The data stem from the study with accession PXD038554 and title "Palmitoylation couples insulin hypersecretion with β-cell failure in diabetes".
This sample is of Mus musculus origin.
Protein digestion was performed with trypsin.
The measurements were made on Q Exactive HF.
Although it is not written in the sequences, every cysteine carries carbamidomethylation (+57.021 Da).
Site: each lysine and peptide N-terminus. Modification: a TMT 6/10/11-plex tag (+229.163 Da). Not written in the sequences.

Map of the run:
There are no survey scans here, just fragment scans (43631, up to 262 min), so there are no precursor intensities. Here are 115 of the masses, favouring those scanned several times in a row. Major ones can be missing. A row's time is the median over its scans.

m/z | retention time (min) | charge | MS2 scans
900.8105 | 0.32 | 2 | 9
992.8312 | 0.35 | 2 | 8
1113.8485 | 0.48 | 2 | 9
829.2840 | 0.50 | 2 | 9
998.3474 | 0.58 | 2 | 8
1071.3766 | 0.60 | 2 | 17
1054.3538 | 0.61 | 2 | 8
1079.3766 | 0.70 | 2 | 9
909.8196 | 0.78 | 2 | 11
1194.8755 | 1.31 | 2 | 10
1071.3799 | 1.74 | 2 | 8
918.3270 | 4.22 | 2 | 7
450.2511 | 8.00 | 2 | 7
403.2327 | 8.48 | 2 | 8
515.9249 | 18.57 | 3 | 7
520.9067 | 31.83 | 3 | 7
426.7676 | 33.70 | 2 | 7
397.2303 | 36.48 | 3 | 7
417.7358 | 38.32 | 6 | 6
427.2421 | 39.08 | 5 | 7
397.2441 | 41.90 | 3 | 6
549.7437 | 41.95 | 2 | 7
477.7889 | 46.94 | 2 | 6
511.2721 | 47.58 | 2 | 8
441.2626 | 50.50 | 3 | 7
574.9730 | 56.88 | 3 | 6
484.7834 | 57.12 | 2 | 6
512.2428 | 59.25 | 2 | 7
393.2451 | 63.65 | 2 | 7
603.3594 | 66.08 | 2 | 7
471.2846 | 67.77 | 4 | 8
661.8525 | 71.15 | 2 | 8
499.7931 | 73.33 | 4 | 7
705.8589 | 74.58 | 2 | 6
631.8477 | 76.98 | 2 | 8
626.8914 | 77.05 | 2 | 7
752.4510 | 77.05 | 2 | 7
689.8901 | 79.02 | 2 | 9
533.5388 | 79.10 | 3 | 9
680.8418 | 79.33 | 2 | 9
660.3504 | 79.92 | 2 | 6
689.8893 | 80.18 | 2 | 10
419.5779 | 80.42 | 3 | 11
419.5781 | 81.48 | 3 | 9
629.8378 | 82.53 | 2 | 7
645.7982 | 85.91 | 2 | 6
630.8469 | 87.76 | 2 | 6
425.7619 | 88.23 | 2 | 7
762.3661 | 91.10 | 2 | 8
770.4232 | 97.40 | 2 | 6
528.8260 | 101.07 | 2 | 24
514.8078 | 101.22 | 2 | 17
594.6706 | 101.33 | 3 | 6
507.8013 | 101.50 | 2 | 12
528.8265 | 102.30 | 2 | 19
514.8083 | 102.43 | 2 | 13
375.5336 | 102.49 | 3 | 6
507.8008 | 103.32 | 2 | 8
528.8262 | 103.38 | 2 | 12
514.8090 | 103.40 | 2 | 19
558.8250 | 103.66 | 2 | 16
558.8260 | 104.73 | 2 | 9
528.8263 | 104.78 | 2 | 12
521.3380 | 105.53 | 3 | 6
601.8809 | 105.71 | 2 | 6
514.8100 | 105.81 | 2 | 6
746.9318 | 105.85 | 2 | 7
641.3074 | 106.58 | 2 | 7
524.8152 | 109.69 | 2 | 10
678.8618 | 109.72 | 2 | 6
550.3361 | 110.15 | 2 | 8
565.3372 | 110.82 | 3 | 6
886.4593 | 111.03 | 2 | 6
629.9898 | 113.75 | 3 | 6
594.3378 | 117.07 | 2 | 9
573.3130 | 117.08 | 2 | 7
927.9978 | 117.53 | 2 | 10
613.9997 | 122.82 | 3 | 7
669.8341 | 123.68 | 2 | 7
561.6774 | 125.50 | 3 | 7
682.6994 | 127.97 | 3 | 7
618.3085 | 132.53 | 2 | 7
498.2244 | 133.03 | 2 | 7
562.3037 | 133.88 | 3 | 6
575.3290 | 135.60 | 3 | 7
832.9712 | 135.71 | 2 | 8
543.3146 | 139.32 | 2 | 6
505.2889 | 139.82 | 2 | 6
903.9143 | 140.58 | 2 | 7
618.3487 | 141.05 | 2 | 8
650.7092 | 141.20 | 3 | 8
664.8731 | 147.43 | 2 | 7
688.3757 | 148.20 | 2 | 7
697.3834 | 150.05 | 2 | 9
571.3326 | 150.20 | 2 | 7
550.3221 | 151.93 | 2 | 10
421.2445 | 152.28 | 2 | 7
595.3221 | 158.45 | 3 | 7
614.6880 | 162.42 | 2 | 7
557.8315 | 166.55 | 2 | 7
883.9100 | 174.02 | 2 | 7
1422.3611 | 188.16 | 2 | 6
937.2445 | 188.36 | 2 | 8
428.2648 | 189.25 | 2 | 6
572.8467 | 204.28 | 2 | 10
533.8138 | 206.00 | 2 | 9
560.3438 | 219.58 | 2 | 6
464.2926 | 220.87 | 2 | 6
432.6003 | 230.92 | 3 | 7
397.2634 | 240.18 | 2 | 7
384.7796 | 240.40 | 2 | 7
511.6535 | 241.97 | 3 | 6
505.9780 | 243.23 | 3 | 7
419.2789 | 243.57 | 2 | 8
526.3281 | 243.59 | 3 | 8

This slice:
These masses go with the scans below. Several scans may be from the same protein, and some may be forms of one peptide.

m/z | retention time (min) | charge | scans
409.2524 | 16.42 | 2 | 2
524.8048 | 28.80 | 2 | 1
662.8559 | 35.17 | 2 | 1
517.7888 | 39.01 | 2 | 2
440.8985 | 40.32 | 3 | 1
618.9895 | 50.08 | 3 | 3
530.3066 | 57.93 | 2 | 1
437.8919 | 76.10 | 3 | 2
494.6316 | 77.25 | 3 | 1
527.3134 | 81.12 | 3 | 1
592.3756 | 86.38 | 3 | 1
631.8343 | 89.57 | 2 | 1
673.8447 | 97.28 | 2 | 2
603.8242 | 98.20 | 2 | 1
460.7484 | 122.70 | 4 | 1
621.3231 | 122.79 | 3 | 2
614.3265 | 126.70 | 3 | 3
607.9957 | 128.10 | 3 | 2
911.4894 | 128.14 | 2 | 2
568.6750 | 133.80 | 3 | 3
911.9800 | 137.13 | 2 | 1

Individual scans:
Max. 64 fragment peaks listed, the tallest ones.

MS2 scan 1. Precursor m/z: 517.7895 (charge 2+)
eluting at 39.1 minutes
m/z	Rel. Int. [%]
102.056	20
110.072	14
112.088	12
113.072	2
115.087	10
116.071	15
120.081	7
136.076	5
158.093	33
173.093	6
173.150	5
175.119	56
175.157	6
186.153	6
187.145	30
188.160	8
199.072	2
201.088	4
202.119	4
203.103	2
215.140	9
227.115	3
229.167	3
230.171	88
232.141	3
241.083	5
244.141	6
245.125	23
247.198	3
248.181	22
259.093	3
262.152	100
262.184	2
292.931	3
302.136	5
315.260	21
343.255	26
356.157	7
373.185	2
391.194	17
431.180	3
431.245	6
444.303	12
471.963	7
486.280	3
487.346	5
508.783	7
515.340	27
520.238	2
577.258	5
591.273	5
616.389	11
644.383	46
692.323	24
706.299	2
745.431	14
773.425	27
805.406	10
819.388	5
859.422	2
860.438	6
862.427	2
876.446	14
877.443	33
Candidate: ITAEESR
Conf.: 99%
From: Mechanosensitive cation channel TMEM63A (Tmem63a, Q91YT8)
Ions assigned:
y1	175.119
y2	262.152
y3	391.194
y4	520.238
y5	591.273
y6	692.323
b1	343.255
b2	444.303
b3	515.340
b4	644.383
b5	773.425
y1-17	158.093
y2-18	244.141
y2-17	245.125
y3-18	373.185
a1	315.260
a3	487.346
a4	616.389
a5	745.431
precursor-18^2	508.783
internal-TA	173.093
internal-AE	201.088
internal-EE-18	241.083
internal-EE	259.093
internal-TAE	302.136
internal-TAEE	431.180
Imm-E	102.056
Imm-R-17	112.088
cleaved tag	230.171

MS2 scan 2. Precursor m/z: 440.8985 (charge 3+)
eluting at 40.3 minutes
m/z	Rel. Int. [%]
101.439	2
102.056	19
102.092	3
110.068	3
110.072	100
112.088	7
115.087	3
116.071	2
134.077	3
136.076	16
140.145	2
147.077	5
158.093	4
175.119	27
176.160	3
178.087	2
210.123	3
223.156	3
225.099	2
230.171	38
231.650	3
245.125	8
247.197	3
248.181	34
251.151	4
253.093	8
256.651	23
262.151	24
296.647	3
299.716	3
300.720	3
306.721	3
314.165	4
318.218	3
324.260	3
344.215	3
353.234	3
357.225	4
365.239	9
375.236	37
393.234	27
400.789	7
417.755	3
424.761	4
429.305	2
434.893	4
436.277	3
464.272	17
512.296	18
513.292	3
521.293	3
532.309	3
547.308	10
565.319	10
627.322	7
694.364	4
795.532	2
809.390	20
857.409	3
Candidate: YATEDHLSR
Conf.: 99%
From: Transmembrane 4 L6 family member 1 (Tm4sf1, Q64302)
Ions assigned:
y1	175.119
y2	262.151
y3	375.236
y4	512.296
y4^2	256.651
y5	627.322
y5^2	314.165
y7	857.409
b1	393.234
b2	464.272
b3	565.319
b4	694.364
b5	809.390
y1-17	158.093
y2-17	245.125
y3-18	357.225
b3-18	547.308
a1	365.239
a2	436.277
precursor-18^3	434.893
internal-HL-28	223.156
internal-DH-28	225.099
internal-HL	251.151
internal-DH	253.093
Imm-E	102.056
Imm-H	110.072
Imm-R-17	112.088
Imm-Y	136.076
cleaved tag	230.171

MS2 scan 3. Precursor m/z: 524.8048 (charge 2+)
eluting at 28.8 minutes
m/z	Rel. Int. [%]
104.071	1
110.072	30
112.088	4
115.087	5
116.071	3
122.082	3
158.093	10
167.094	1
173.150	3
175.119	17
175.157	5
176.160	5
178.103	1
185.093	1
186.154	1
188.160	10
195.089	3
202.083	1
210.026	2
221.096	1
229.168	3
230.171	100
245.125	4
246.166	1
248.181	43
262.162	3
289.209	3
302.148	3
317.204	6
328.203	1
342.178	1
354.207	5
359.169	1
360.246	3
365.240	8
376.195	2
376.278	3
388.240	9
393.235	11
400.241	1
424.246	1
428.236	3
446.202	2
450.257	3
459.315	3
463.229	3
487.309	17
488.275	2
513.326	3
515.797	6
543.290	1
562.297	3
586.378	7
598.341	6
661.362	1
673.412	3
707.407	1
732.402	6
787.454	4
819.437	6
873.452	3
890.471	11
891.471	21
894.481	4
Candidate: SAVVSGGSR
Conf.: 99%
Ions assigned:
y1	175.119
y4	376.195
y5	463.229
y6	562.297
y7	661.362
y8	732.402
b1	317.204
b2	388.240
b3	487.309
b4	586.378
b5	673.412
b7	787.454
y1-17	158.093
y2-17	245.125
y3-17	302.148
y4-17	359.169
y5-17	446.202
a1	289.209
a2	360.246
a3	459.315
precursor-18^2	515.797
internal-SGG	202.083
Imm-R-17	112.088
cleaved tag	230.171

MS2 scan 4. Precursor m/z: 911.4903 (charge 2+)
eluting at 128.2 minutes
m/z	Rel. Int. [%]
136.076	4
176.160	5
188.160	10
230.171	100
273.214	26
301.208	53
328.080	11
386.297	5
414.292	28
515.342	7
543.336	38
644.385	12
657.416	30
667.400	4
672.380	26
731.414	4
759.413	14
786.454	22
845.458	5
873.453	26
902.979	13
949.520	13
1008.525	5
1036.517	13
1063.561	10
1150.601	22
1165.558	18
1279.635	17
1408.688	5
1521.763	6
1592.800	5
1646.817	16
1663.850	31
Candidate: ALEESNYELE[-18.0106]GK
Conf.: 85%
Ions assigned:
y4	657.416
y5	786.454
y6	949.520
y7	1063.561
y8	1150.601
y9	1279.635
y10	1408.688
y11	1521.763
b1	301.208
b2	414.292
b3	543.336
b4	672.380
b5	759.413
b6	873.453
b7	1036.517
b8	1165.558
a1	273.214
a2	386.297
a3	515.342
a4	644.385
a5	731.414
a6	845.458
a7	1008.525
precursor-17^2	902.979
Imm-Y	136.076
cleaved tag	230.171

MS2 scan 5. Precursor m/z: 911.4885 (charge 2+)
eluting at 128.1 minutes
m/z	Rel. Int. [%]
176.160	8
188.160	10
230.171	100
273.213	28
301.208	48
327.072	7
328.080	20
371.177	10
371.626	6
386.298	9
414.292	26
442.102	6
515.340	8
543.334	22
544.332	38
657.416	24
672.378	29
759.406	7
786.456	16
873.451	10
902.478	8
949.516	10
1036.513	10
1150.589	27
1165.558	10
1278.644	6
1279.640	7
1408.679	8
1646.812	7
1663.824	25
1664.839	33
The same precursor as scan 4 and at about the same time. Shared peaks include that scan's b7, b8, y4, y5, y6, y8, y9 and y10.
Candidate: ALEESNYELE[-18.0106]GK
Conf.: 90%
Ions assigned:
y3	544.332
y4	657.416
y5	786.456
y6	949.516
y8	1150.589
y9	1279.640
y10	1408.679
b1	301.208
b2	414.292
b3	543.334
b4	672.378
b5	759.406
b6	873.451
b7	1036.513
b8	1165.558
b9	1278.644
a1	273.213
a2	386.298
a3	515.340
precursor-18^2	902.478
cleaved tag	230.171

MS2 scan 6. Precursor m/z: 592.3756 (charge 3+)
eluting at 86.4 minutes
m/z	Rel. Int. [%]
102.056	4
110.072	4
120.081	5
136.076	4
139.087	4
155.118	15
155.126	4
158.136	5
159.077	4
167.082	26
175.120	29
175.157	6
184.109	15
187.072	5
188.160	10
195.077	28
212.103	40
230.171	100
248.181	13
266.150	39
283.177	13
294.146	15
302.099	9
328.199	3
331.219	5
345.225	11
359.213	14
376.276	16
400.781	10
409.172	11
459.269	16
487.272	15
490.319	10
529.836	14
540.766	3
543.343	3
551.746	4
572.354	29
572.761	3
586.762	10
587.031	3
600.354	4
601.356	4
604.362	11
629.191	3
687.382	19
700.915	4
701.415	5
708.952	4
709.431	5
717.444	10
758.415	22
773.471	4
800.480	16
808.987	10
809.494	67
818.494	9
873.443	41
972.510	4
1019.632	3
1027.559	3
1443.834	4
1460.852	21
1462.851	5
Candidate: EQIKTLNNK
Conf.: 99%
Ions assigned:
y1	376.276
y2	490.319
y3	604.362
y4	717.444
y5	818.494
y8^2	708.952
b1	359.213
b2	487.272
b3	600.354
b5^2	529.836
y5-18	800.480
a1	331.219
Imm-E	102.056
cleaved tag	230.171

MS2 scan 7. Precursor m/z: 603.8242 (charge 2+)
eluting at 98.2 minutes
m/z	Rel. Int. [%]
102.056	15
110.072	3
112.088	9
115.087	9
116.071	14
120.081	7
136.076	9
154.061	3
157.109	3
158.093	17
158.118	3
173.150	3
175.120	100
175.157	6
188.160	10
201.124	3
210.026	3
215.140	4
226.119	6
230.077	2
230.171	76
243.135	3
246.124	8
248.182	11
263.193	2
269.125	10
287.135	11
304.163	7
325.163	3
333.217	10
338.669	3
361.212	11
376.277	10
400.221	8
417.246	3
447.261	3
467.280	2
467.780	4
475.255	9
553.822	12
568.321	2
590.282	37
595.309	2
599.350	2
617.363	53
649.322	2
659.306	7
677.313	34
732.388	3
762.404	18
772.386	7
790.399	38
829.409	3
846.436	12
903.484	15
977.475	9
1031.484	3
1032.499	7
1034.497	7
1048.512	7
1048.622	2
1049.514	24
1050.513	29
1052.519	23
Candidate: MNDSLLER
Conf.: 99%
From: Mechanosensitive cation channel TMEM63A (Tmem63a, Q91YT8)
Ions assigned:
y1	175.120
y2	304.163
y3	417.246
y5	617.363
y6	732.388
y7	846.436
b1	361.212
b2	475.255
b3	590.282
b4	677.313
b5	790.399
b6	903.484
y1-18	157.109
y1-17	158.093
y2-17	287.135
y3-17	400.221
y5-18	599.350
y7-17	829.409
b4-18	659.306
b5-18	772.386
a1	333.217
a2	447.261
a4	649.322
a5	762.404
precursor-17^2	595.309
internal-SL	201.124
internal-LE-28	215.140
internal-ND	230.077
internal-LE	243.135
Imm-E	102.056
Imm-R-17	112.088
cleaved tag	230.171

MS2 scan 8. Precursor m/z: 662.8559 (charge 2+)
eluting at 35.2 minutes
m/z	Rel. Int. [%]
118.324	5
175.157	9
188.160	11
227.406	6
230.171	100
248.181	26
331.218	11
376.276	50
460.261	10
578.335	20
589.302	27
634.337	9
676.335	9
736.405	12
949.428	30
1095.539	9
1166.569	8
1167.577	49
Candidate: TEESASDK
Conf.: 99%
From: Mechanosensitive cation channel TMEM63A (Tmem63a, Q91YT8)
Ions assigned:
y1	376.276
y3	578.335
y5	736.405
b1	331.218
b2	460.261
b3	589.302
b4	676.335
b7	949.428
cleaved tag	230.171

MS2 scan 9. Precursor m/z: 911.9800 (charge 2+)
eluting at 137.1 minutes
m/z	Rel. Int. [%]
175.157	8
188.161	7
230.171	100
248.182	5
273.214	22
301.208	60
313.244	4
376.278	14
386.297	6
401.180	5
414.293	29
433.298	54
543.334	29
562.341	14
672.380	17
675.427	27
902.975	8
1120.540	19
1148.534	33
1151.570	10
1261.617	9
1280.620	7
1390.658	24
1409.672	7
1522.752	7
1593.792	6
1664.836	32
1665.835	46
Relative to scan 4, this peptide measures about 0.98 Da heavier. Recurring here: scan 4's b1, b2, b3 and b4. Moved by the same mass: scan 4's y8 to 1151.570, y9 to 1280.620, y10 to 1409.672, y11 to 1522.752.
Candidate: ALEESN[-17.0265]YELEGK
Conf.: 70%
Ions assigned:
y1	376.278
y2	433.298
y3	562.341
y4	675.427
y8	1151.570
y9	1280.620
y10	1409.672
y11	1522.752
b1	301.208
b2	414.293
b3	543.334
b4	672.380
b8	1148.534
b9	1261.617
b10	1390.658
a1	273.214
a2	386.297
a8	1120.540
precursor-18^2	902.975
cleaved tag	230.171

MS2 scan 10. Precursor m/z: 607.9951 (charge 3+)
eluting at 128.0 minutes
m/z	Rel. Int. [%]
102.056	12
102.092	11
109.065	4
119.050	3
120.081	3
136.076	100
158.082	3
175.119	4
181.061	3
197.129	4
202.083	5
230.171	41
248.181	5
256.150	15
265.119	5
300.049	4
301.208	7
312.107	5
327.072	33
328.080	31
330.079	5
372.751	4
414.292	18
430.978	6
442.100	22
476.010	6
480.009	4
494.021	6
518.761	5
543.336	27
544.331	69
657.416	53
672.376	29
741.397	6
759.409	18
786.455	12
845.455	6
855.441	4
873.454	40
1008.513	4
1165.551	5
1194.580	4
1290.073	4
The same neutral mass as scan 5, at another charge and at about the same time. Shared peaks include that scan's b3, b4, b5, b6, b8, y3, y4 and y5.
Candidate: ALEESNYELE[-18.0106]GK
Conf.: 90%
Ions assigned:
y3	544.331
y4	657.416
y5	786.455
b1	301.208
b2	414.292
b3	543.336
b4	672.376
b5	759.409
b6	873.454
b8	1165.551
b5-18	741.397
b6-18	855.441
a6	845.455
internal-SN	202.083
Imm-E	102.056
Imm-Y	136.076
cleaved tag	230.171

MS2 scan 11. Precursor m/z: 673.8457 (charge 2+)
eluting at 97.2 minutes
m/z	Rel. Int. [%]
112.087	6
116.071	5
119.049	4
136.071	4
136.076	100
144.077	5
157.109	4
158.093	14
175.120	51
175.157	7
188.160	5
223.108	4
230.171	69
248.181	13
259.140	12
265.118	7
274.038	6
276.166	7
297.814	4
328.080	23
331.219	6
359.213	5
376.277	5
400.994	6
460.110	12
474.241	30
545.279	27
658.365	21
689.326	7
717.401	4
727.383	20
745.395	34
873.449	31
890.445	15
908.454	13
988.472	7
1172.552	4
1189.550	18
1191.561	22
Candidate: EDAISYYTR
Conf.: 99%
From: Mechanosensitive cation channel TMEM63A (Tmem63a, Q91YT8)
Ions assigned:
y1	175.120
y2	276.166
y5	689.326
y7	873.449
y8	988.472
b1	359.213
b2	474.241
b3	545.279
b4	658.365
b5	745.395
b6	908.454
y1-18	157.109
y1-17	158.093
y2-17	259.140
b5-18	727.383
b6-18	890.445
a1	331.219
a5	717.401
internal-YT	265.118
Imm-R-17	112.087
Imm-Y	136.076
cleaved tag	230.171

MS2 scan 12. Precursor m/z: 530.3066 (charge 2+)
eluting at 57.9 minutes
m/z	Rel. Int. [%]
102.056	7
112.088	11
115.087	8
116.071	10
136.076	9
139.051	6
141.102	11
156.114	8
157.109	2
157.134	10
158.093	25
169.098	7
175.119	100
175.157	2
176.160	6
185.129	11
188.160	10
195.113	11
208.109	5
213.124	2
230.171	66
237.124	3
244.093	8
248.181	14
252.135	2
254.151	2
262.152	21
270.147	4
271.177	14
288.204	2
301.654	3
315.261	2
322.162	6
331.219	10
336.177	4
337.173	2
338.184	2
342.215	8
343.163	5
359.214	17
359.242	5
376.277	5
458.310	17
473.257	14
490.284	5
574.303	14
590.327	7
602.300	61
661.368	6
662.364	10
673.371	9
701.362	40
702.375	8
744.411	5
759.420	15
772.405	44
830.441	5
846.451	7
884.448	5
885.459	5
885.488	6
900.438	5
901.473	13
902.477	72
Candidate: ENEVALR
Conf.: 99%
Ions assigned:
y1	175.119
y2	288.204
y3	359.242
y4	458.310
b1	359.214
b2	473.257
b3	602.300
b4	701.362
b5	772.405
b6	885.488
y1-18	157.109
y1-17	158.093
y2-17	271.177
y3-17	342.215
a1	331.219
a3	574.303
a4	673.371
a5	744.411
internal-AL-28	157.134
internal-AL	185.129
internal-NE	244.093
internal-NEV	343.163
Imm-E	102.056
Imm-R-17	112.088
cleaved tag	230.171

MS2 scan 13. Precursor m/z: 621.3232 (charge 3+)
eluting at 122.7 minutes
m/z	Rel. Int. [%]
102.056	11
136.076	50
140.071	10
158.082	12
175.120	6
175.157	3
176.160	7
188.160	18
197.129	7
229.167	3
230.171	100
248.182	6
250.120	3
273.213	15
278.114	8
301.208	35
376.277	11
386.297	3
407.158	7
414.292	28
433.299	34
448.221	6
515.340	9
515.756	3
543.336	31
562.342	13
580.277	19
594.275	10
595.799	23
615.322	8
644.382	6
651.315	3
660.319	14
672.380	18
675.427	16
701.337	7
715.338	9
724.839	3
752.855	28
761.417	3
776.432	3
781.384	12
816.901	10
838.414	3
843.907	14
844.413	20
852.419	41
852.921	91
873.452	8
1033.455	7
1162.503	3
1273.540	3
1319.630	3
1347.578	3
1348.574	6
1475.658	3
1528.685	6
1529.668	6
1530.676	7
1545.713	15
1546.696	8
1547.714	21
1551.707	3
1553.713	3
Compared with scan 4, the neutral mass is about 39.98 Da heavier. Recurring here: scan 4's b1, b2, b3, b4 and b6. Moved by the same mass: scan 4's y9 to 1319.630.
Candidate: ALEESNYELEGK with a sodium ion in place of a proton (+21.982 Da); the site is not settled
Conf.: 90%
Ions assigned:
y1	376.277
y2	433.299
y3	562.342
y4	675.427
y8^2	595.799
y9	1319.630
y9^2	660.319
y10^2	724.839
y11^2	781.384
b1	301.208
b2	414.292
b3	543.336
b4	672.380
b6	873.452
y9-18^2	651.315
a1	273.213
a2	386.297
a3	515.340
a4	644.382
precursor-18^3	615.322
Imm-E	102.056
Imm-Y	136.076
cleaved tag	230.171

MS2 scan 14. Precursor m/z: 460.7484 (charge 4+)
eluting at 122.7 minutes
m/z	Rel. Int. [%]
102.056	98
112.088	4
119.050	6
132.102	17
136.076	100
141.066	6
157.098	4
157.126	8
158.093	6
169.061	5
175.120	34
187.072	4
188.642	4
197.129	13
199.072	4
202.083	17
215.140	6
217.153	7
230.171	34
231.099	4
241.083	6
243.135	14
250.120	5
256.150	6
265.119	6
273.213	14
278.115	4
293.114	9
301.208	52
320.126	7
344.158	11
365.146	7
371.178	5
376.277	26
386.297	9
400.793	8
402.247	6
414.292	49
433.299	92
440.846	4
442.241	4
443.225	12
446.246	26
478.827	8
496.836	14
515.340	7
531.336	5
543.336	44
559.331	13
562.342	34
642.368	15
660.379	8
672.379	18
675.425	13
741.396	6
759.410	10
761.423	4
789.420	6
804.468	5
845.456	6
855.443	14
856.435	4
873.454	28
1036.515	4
Compared with scan 4, this peptide measures about 18.00 Da heavier. The peaks in common include that scan's b1, b2, b3, b4, b5, b6 and b7. Moved by the same mass: that scan's y4 to 675.425, y5 to 804.468.
Candidate: ALEESNYELEGK
Conf.: 99%
Ions assigned:
y1	376.277
y1^2	188.642
y2	433.299
y2^2	217.153
y3	562.342
y4	675.425
y5	804.468
b1	301.208
b2	414.292
b3	543.336
b4	672.379
b5	759.410
b6	873.454
b7	1036.515
b5-18	741.396
b6-18	855.443
b6-17	856.435
a1	273.213
a2	386.297
a3	515.340
a6	845.456
internal-EG-18	169.061
internal-EG	187.072
internal-SN	202.083
internal-LE-28	215.140
internal-LE	243.135
internal-NY-28	250.120
internal-YE-28	265.119
internal-NY	278.115
internal-YE	293.114
internal-SNY	365.146
Imm-E	102.056
Imm-Y	136.076
cleaved tag	230.171

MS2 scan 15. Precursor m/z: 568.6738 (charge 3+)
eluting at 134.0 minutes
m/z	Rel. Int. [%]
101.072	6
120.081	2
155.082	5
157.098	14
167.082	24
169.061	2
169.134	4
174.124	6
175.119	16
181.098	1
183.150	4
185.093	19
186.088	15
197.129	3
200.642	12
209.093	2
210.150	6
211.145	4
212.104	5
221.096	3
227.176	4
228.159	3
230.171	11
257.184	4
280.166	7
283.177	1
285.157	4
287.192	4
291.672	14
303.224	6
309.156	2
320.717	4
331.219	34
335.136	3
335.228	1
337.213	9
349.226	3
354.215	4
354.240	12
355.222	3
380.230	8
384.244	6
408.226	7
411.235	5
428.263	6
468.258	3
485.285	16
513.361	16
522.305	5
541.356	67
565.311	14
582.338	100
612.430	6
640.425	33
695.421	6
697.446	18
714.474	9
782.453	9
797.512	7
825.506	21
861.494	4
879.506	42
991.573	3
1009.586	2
Candidate: TPIVGQPSIPGGPVR
Conf.: 99%
From: Alpha-2-HS-glycoprotein (AHSG, P12763, Bos taurus), a common contaminant
Ions assigned:
y1	175.119
y5	485.285
y6	582.338
y6^2	291.672
y7	695.421
y8	782.453
y9	879.506
b1	331.219
b3	541.356
b4	640.425
b5	697.446
b6	825.506
b8	1009.586
y3-17	354.215
y4-17	411.235
y5-17	468.258
y6-17	565.311
y9-18	861.494
b8-18	991.573
a1	303.224
a3	513.361
a4	612.430
a6	797.512
internal-PG	155.082
internal-VG	157.098
internal-PS-18	167.082
internal-PV-28	169.134
internal-PI-28	183.150
internal-PS	185.093
internal-GQ	186.088
internal-PV	197.129
internal-PI	211.145
internal-PGG	212.104
internal-VGQ	285.157
internal-PGGP	309.156
internal-PGGPV	408.226
Imm-Q	101.072
cleaved tag	230.171

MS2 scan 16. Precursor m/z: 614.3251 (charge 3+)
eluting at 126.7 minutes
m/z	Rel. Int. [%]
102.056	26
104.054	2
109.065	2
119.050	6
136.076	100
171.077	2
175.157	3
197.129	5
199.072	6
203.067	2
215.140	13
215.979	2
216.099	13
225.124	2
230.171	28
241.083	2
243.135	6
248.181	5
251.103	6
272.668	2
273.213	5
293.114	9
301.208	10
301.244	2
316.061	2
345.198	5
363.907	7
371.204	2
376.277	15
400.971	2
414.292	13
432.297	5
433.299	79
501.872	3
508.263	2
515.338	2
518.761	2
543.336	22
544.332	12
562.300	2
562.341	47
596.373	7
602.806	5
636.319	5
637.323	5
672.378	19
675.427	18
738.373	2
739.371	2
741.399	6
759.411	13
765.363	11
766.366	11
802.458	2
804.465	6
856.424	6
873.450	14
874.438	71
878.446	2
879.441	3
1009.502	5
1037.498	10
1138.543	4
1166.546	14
Relative to scan 14, the neutral mass is about 0.99 Da heavier. Recurring here: scan 14's b3, b4, b5, y1, y2, y3, y4 and y5. Moved by the same mass: that scan's b6 to 874.438, b7 to 1037.498.
Candidate: ALEESN[+0.9840]YELEGK
Conf.: 99%
Ions assigned:
y1	376.277
y2	433.299
y3	562.341
y4	675.427
y5	804.465
b1	301.208
b2	414.292
b3	543.336
b4	672.378
b5	759.411
b6	874.438
b7	1037.498
b8	1166.546
y3-18	544.332
y3-18^2	272.668
b5-18	741.399
b6-18	856.424
a1	273.213
a3	515.338
a7	1009.502
a8	1138.543
internal-SN[+0.9840]	203.067
internal-LE-28	215.140
internal-LE-18	225.124
internal-LE	243.135
internal-YE	293.114
Imm-E	102.056
Imm-Y	136.076
cleaved tag	230.171

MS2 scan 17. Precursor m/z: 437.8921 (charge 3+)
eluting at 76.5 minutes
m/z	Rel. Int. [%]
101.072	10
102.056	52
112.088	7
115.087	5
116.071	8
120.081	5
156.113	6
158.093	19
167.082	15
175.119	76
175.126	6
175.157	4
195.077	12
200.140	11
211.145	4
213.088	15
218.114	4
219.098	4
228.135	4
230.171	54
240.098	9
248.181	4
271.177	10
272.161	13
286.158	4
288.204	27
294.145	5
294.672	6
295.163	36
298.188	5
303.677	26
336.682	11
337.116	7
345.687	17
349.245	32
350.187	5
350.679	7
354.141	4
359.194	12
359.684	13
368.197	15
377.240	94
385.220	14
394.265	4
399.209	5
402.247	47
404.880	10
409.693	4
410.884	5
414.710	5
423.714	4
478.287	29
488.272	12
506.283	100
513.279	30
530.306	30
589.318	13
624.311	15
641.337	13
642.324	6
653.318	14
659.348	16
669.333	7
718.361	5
Candidate: FEM[+15.9949]EQNLR
Conf.: 99%
Ions assigned:
y1	175.119
y2	288.204
y3	402.247
y4	530.306
y5	659.348
b1	377.240
b2	506.283
b3	653.318
y1-17	158.093
y2-17	271.177
y3-17	385.220
y4-17	513.279
y5-18	641.337
y5-17	642.324
b2-18	488.272
b3-64	589.318
b4-64	718.361
a1	349.245
a2	478.287
internal-NL-28	200.140
internal-NL	228.135
Imm-Q	101.072
Imm-E	102.056
Imm-R-17	112.088
Imm-F	120.081
cleaved tag	230.171

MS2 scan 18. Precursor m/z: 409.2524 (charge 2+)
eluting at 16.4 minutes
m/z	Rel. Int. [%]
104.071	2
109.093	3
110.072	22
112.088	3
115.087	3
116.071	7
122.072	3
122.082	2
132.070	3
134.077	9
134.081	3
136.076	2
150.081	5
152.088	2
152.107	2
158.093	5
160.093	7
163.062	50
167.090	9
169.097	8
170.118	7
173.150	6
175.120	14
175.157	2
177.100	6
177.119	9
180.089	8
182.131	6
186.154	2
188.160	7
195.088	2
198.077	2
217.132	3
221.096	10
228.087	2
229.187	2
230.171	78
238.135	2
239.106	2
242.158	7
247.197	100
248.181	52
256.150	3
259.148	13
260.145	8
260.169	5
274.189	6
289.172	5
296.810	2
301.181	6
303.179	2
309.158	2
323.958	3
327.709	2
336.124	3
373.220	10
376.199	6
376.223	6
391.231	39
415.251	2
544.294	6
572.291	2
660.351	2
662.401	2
Candidate: unassigned

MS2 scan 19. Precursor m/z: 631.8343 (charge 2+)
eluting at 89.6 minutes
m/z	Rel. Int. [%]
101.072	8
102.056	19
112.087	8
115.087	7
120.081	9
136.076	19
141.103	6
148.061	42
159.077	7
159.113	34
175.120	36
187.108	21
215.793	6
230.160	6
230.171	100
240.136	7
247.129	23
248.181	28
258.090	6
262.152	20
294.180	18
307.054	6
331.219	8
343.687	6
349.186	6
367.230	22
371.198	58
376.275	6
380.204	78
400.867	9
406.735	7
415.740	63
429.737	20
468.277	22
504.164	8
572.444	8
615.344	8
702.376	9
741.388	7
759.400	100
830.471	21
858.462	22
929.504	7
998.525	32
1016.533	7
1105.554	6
Candidate: HTFSGVASVE
Conf.: 99%
From: Alpha-2-HS-glycoprotein (AHSG, P12763, Bos taurus), a common contaminant
Ions assigned:
y1	148.061
y2	247.129
b1	367.230
b2	468.277
b3	615.344
b4	702.376
b5	759.400
b5^2	380.204
b6	858.462
b6^2	429.737
b7	929.504
b8	1016.533
b5-18	741.388
b5-18^2	371.198
b8-18	998.525
a6	830.471
internal-AS	159.077
internal-SV-28	159.113
internal-SV	187.108
Imm-E	102.056
Imm-F	120.081
cleaved tag	230.171

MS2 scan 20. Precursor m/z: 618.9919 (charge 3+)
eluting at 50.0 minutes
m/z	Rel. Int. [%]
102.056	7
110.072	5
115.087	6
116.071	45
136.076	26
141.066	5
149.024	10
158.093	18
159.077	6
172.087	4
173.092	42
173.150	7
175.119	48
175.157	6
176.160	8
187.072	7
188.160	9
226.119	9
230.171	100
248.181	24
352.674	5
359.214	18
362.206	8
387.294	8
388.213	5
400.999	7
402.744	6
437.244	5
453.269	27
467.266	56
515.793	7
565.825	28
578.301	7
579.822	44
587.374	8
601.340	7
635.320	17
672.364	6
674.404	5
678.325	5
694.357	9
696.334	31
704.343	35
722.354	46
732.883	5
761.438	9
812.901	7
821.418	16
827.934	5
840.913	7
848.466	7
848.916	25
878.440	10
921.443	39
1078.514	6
Candidate: CKGEPQPSSYSR at M+1
Conf.: 99%
From: Mechanosensitive cation channel TMEM63A (Tmem63a, Q91YT8)
Ions assigned:
y1	175.119
y6	696.334
y8	921.443
y11^2	732.883
b3^2	402.744
b4^2	467.266
b5^2	515.793
b6^2	579.822
y1-17	158.093
y6-18	678.325
a1	362.206
Imm-E	102.056
Imm-Y	136.076
cleaved tag	230.171

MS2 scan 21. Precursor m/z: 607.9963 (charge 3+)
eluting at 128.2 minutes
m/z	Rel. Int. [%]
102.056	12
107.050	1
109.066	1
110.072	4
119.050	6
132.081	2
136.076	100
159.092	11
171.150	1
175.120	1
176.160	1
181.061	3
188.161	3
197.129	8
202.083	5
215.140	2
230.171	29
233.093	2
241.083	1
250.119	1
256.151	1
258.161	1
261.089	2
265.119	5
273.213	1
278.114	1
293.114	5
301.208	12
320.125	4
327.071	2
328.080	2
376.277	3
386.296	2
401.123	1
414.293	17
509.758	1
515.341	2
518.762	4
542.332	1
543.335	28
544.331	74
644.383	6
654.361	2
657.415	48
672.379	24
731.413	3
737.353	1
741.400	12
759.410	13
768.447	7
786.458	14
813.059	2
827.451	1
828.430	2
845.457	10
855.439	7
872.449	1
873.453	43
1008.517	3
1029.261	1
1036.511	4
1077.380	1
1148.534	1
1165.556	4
The same neutral mass as scan 4, at another charge and at about the same time. Shared peaks include scan 4's b3, b4, b5, b6, b7, b8, y4 and y5.
Candidate: ALEESNYELE[-18.0106]GK
Conf.: 90%
Ions assigned:
y1	376.277
y3	544.331
y4	657.415
y5	786.458
b1	301.208
b2	414.293
b3	543.335
b4	672.379
b5	759.410
b6	873.453
b7	1036.511
b8	1165.556
y5-18	768.447
b4-18	654.361
b5-18	741.400
b6-18	855.439
b8-17	1148.534
a1	273.213
a2	386.296
a3	515.341
a4	644.383
a5	731.413
a6	845.457
a7	1008.517
internal-SN	202.083
internal-NY-28	250.119
internal-YE-28	265.119
internal-NY	278.114
internal-YE	293.114
Imm-E	102.056
Imm-Y	136.076
cleaved tag	230.171

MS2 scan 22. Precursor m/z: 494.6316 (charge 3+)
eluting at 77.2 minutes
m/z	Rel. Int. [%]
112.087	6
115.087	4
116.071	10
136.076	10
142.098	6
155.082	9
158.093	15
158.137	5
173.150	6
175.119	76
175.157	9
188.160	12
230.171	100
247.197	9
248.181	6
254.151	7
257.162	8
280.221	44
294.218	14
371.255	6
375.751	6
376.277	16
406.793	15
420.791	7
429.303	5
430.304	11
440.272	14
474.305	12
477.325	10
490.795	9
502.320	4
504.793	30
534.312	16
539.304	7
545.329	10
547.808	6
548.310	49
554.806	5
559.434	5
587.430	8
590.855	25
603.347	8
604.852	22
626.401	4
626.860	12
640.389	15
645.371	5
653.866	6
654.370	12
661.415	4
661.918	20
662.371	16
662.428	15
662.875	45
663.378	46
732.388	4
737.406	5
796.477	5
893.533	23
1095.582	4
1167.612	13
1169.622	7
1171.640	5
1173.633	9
Candidate: YKEESLVR
Conf.: 99%
From: Mechanosensitive cation channel TMEM63A (Tmem63a, Q91YT8)
Ions assigned:
y1	175.119
y4	474.305
y5	603.347
y6	732.388
y7^2	545.329
b2^2	375.751
b3^2	440.272
b4^2	504.793
b5^2	548.310
b6^2	604.852
y1-17	158.093
y2-17	257.162
b5-18^2	539.304
Imm-R-17	112.087
Imm-Y	136.076
cleaved tag	230.171

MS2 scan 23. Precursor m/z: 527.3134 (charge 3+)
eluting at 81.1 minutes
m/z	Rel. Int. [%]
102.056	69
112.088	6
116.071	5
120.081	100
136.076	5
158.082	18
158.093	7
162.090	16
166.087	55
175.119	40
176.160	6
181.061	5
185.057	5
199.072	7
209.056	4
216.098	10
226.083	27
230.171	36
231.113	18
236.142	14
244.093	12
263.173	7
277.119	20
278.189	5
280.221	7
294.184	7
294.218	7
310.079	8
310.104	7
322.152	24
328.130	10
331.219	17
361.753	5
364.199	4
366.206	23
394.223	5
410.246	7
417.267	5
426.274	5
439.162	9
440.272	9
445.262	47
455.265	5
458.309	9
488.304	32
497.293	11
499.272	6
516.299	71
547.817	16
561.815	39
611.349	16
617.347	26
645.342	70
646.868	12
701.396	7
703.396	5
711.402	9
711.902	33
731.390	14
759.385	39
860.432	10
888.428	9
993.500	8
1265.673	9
Candidate: KYENEVALR
Conf.: 99%
Ions assigned:
y1	175.119
y4	458.309
y6	701.396
y8	993.500
b1^2	294.218
b3^2	440.272
b4^2	497.293
b5^2	561.815
b6^2	611.349
b7^2	646.868
y1-17	158.093
Imm-E	102.056
Imm-R-17	112.088
Imm-Y	136.076
cleaved tag	230.171

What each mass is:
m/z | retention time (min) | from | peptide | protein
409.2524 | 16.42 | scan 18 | no label | -
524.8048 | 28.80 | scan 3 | SAVVSGGSR | -
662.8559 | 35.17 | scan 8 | TEESASDK | Tmem63a
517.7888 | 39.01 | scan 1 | ITAEESR | Tmem63a
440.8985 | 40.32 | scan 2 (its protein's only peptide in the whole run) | YATEDHLSR | Tm4sf1 (rests on one peptide)
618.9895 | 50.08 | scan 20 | CKGEPQPSSYSR at M+1 | Tmem63a
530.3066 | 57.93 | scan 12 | ENEVALR | -
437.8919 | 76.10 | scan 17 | FEM[+15.9949]EQNLR | -
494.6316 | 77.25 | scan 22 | YKEESLVR | Tmem63a
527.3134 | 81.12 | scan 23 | KYENEVALR | -
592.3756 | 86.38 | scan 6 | EQIKTLNNK | -
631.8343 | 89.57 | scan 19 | HTFSGVASVE | AHSG of Bos taurus, a contaminant
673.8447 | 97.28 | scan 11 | EDAISYYTR | Tmem63a
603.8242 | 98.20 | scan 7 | MNDSLLER | Tmem63a
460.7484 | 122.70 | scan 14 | ALEESNYELEGK | -
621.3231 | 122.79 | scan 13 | ALEESNYELEGK and a sodium ion in place of a proton (+21.982 Da), position not fixed by the fragments | -
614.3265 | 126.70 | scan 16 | ALEESN[+0.9840]YELEGK | -
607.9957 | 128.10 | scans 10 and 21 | ALEESNYELE[-18.0106]GK | -
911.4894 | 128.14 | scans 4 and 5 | ALEESNYELE[-18.0106]GK | -
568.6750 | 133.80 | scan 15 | TPIVGQPSIPGGPVR | AHSG of Bos taurus, a contaminant
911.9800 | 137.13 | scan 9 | ALEESN[-17.0265]YELEGK (uncertain) | -

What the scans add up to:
- Scans 1, 7, 8, 11, 20 and 22: 6 peptides of Mechanosensitive cation channel TMEM63A (Tmem63a, Q91YT8). These scans cover residues 219-226, 317-340, 376-387 and 729-736 of its 804 residues.
- Scans 15 and 19: 2 peptides of Alpha-2-HS-glycoprotein (AHSG, P12763, Bos taurus), a common contaminant. These scans cover residues 313-322 and 334-348 of its 359 residues.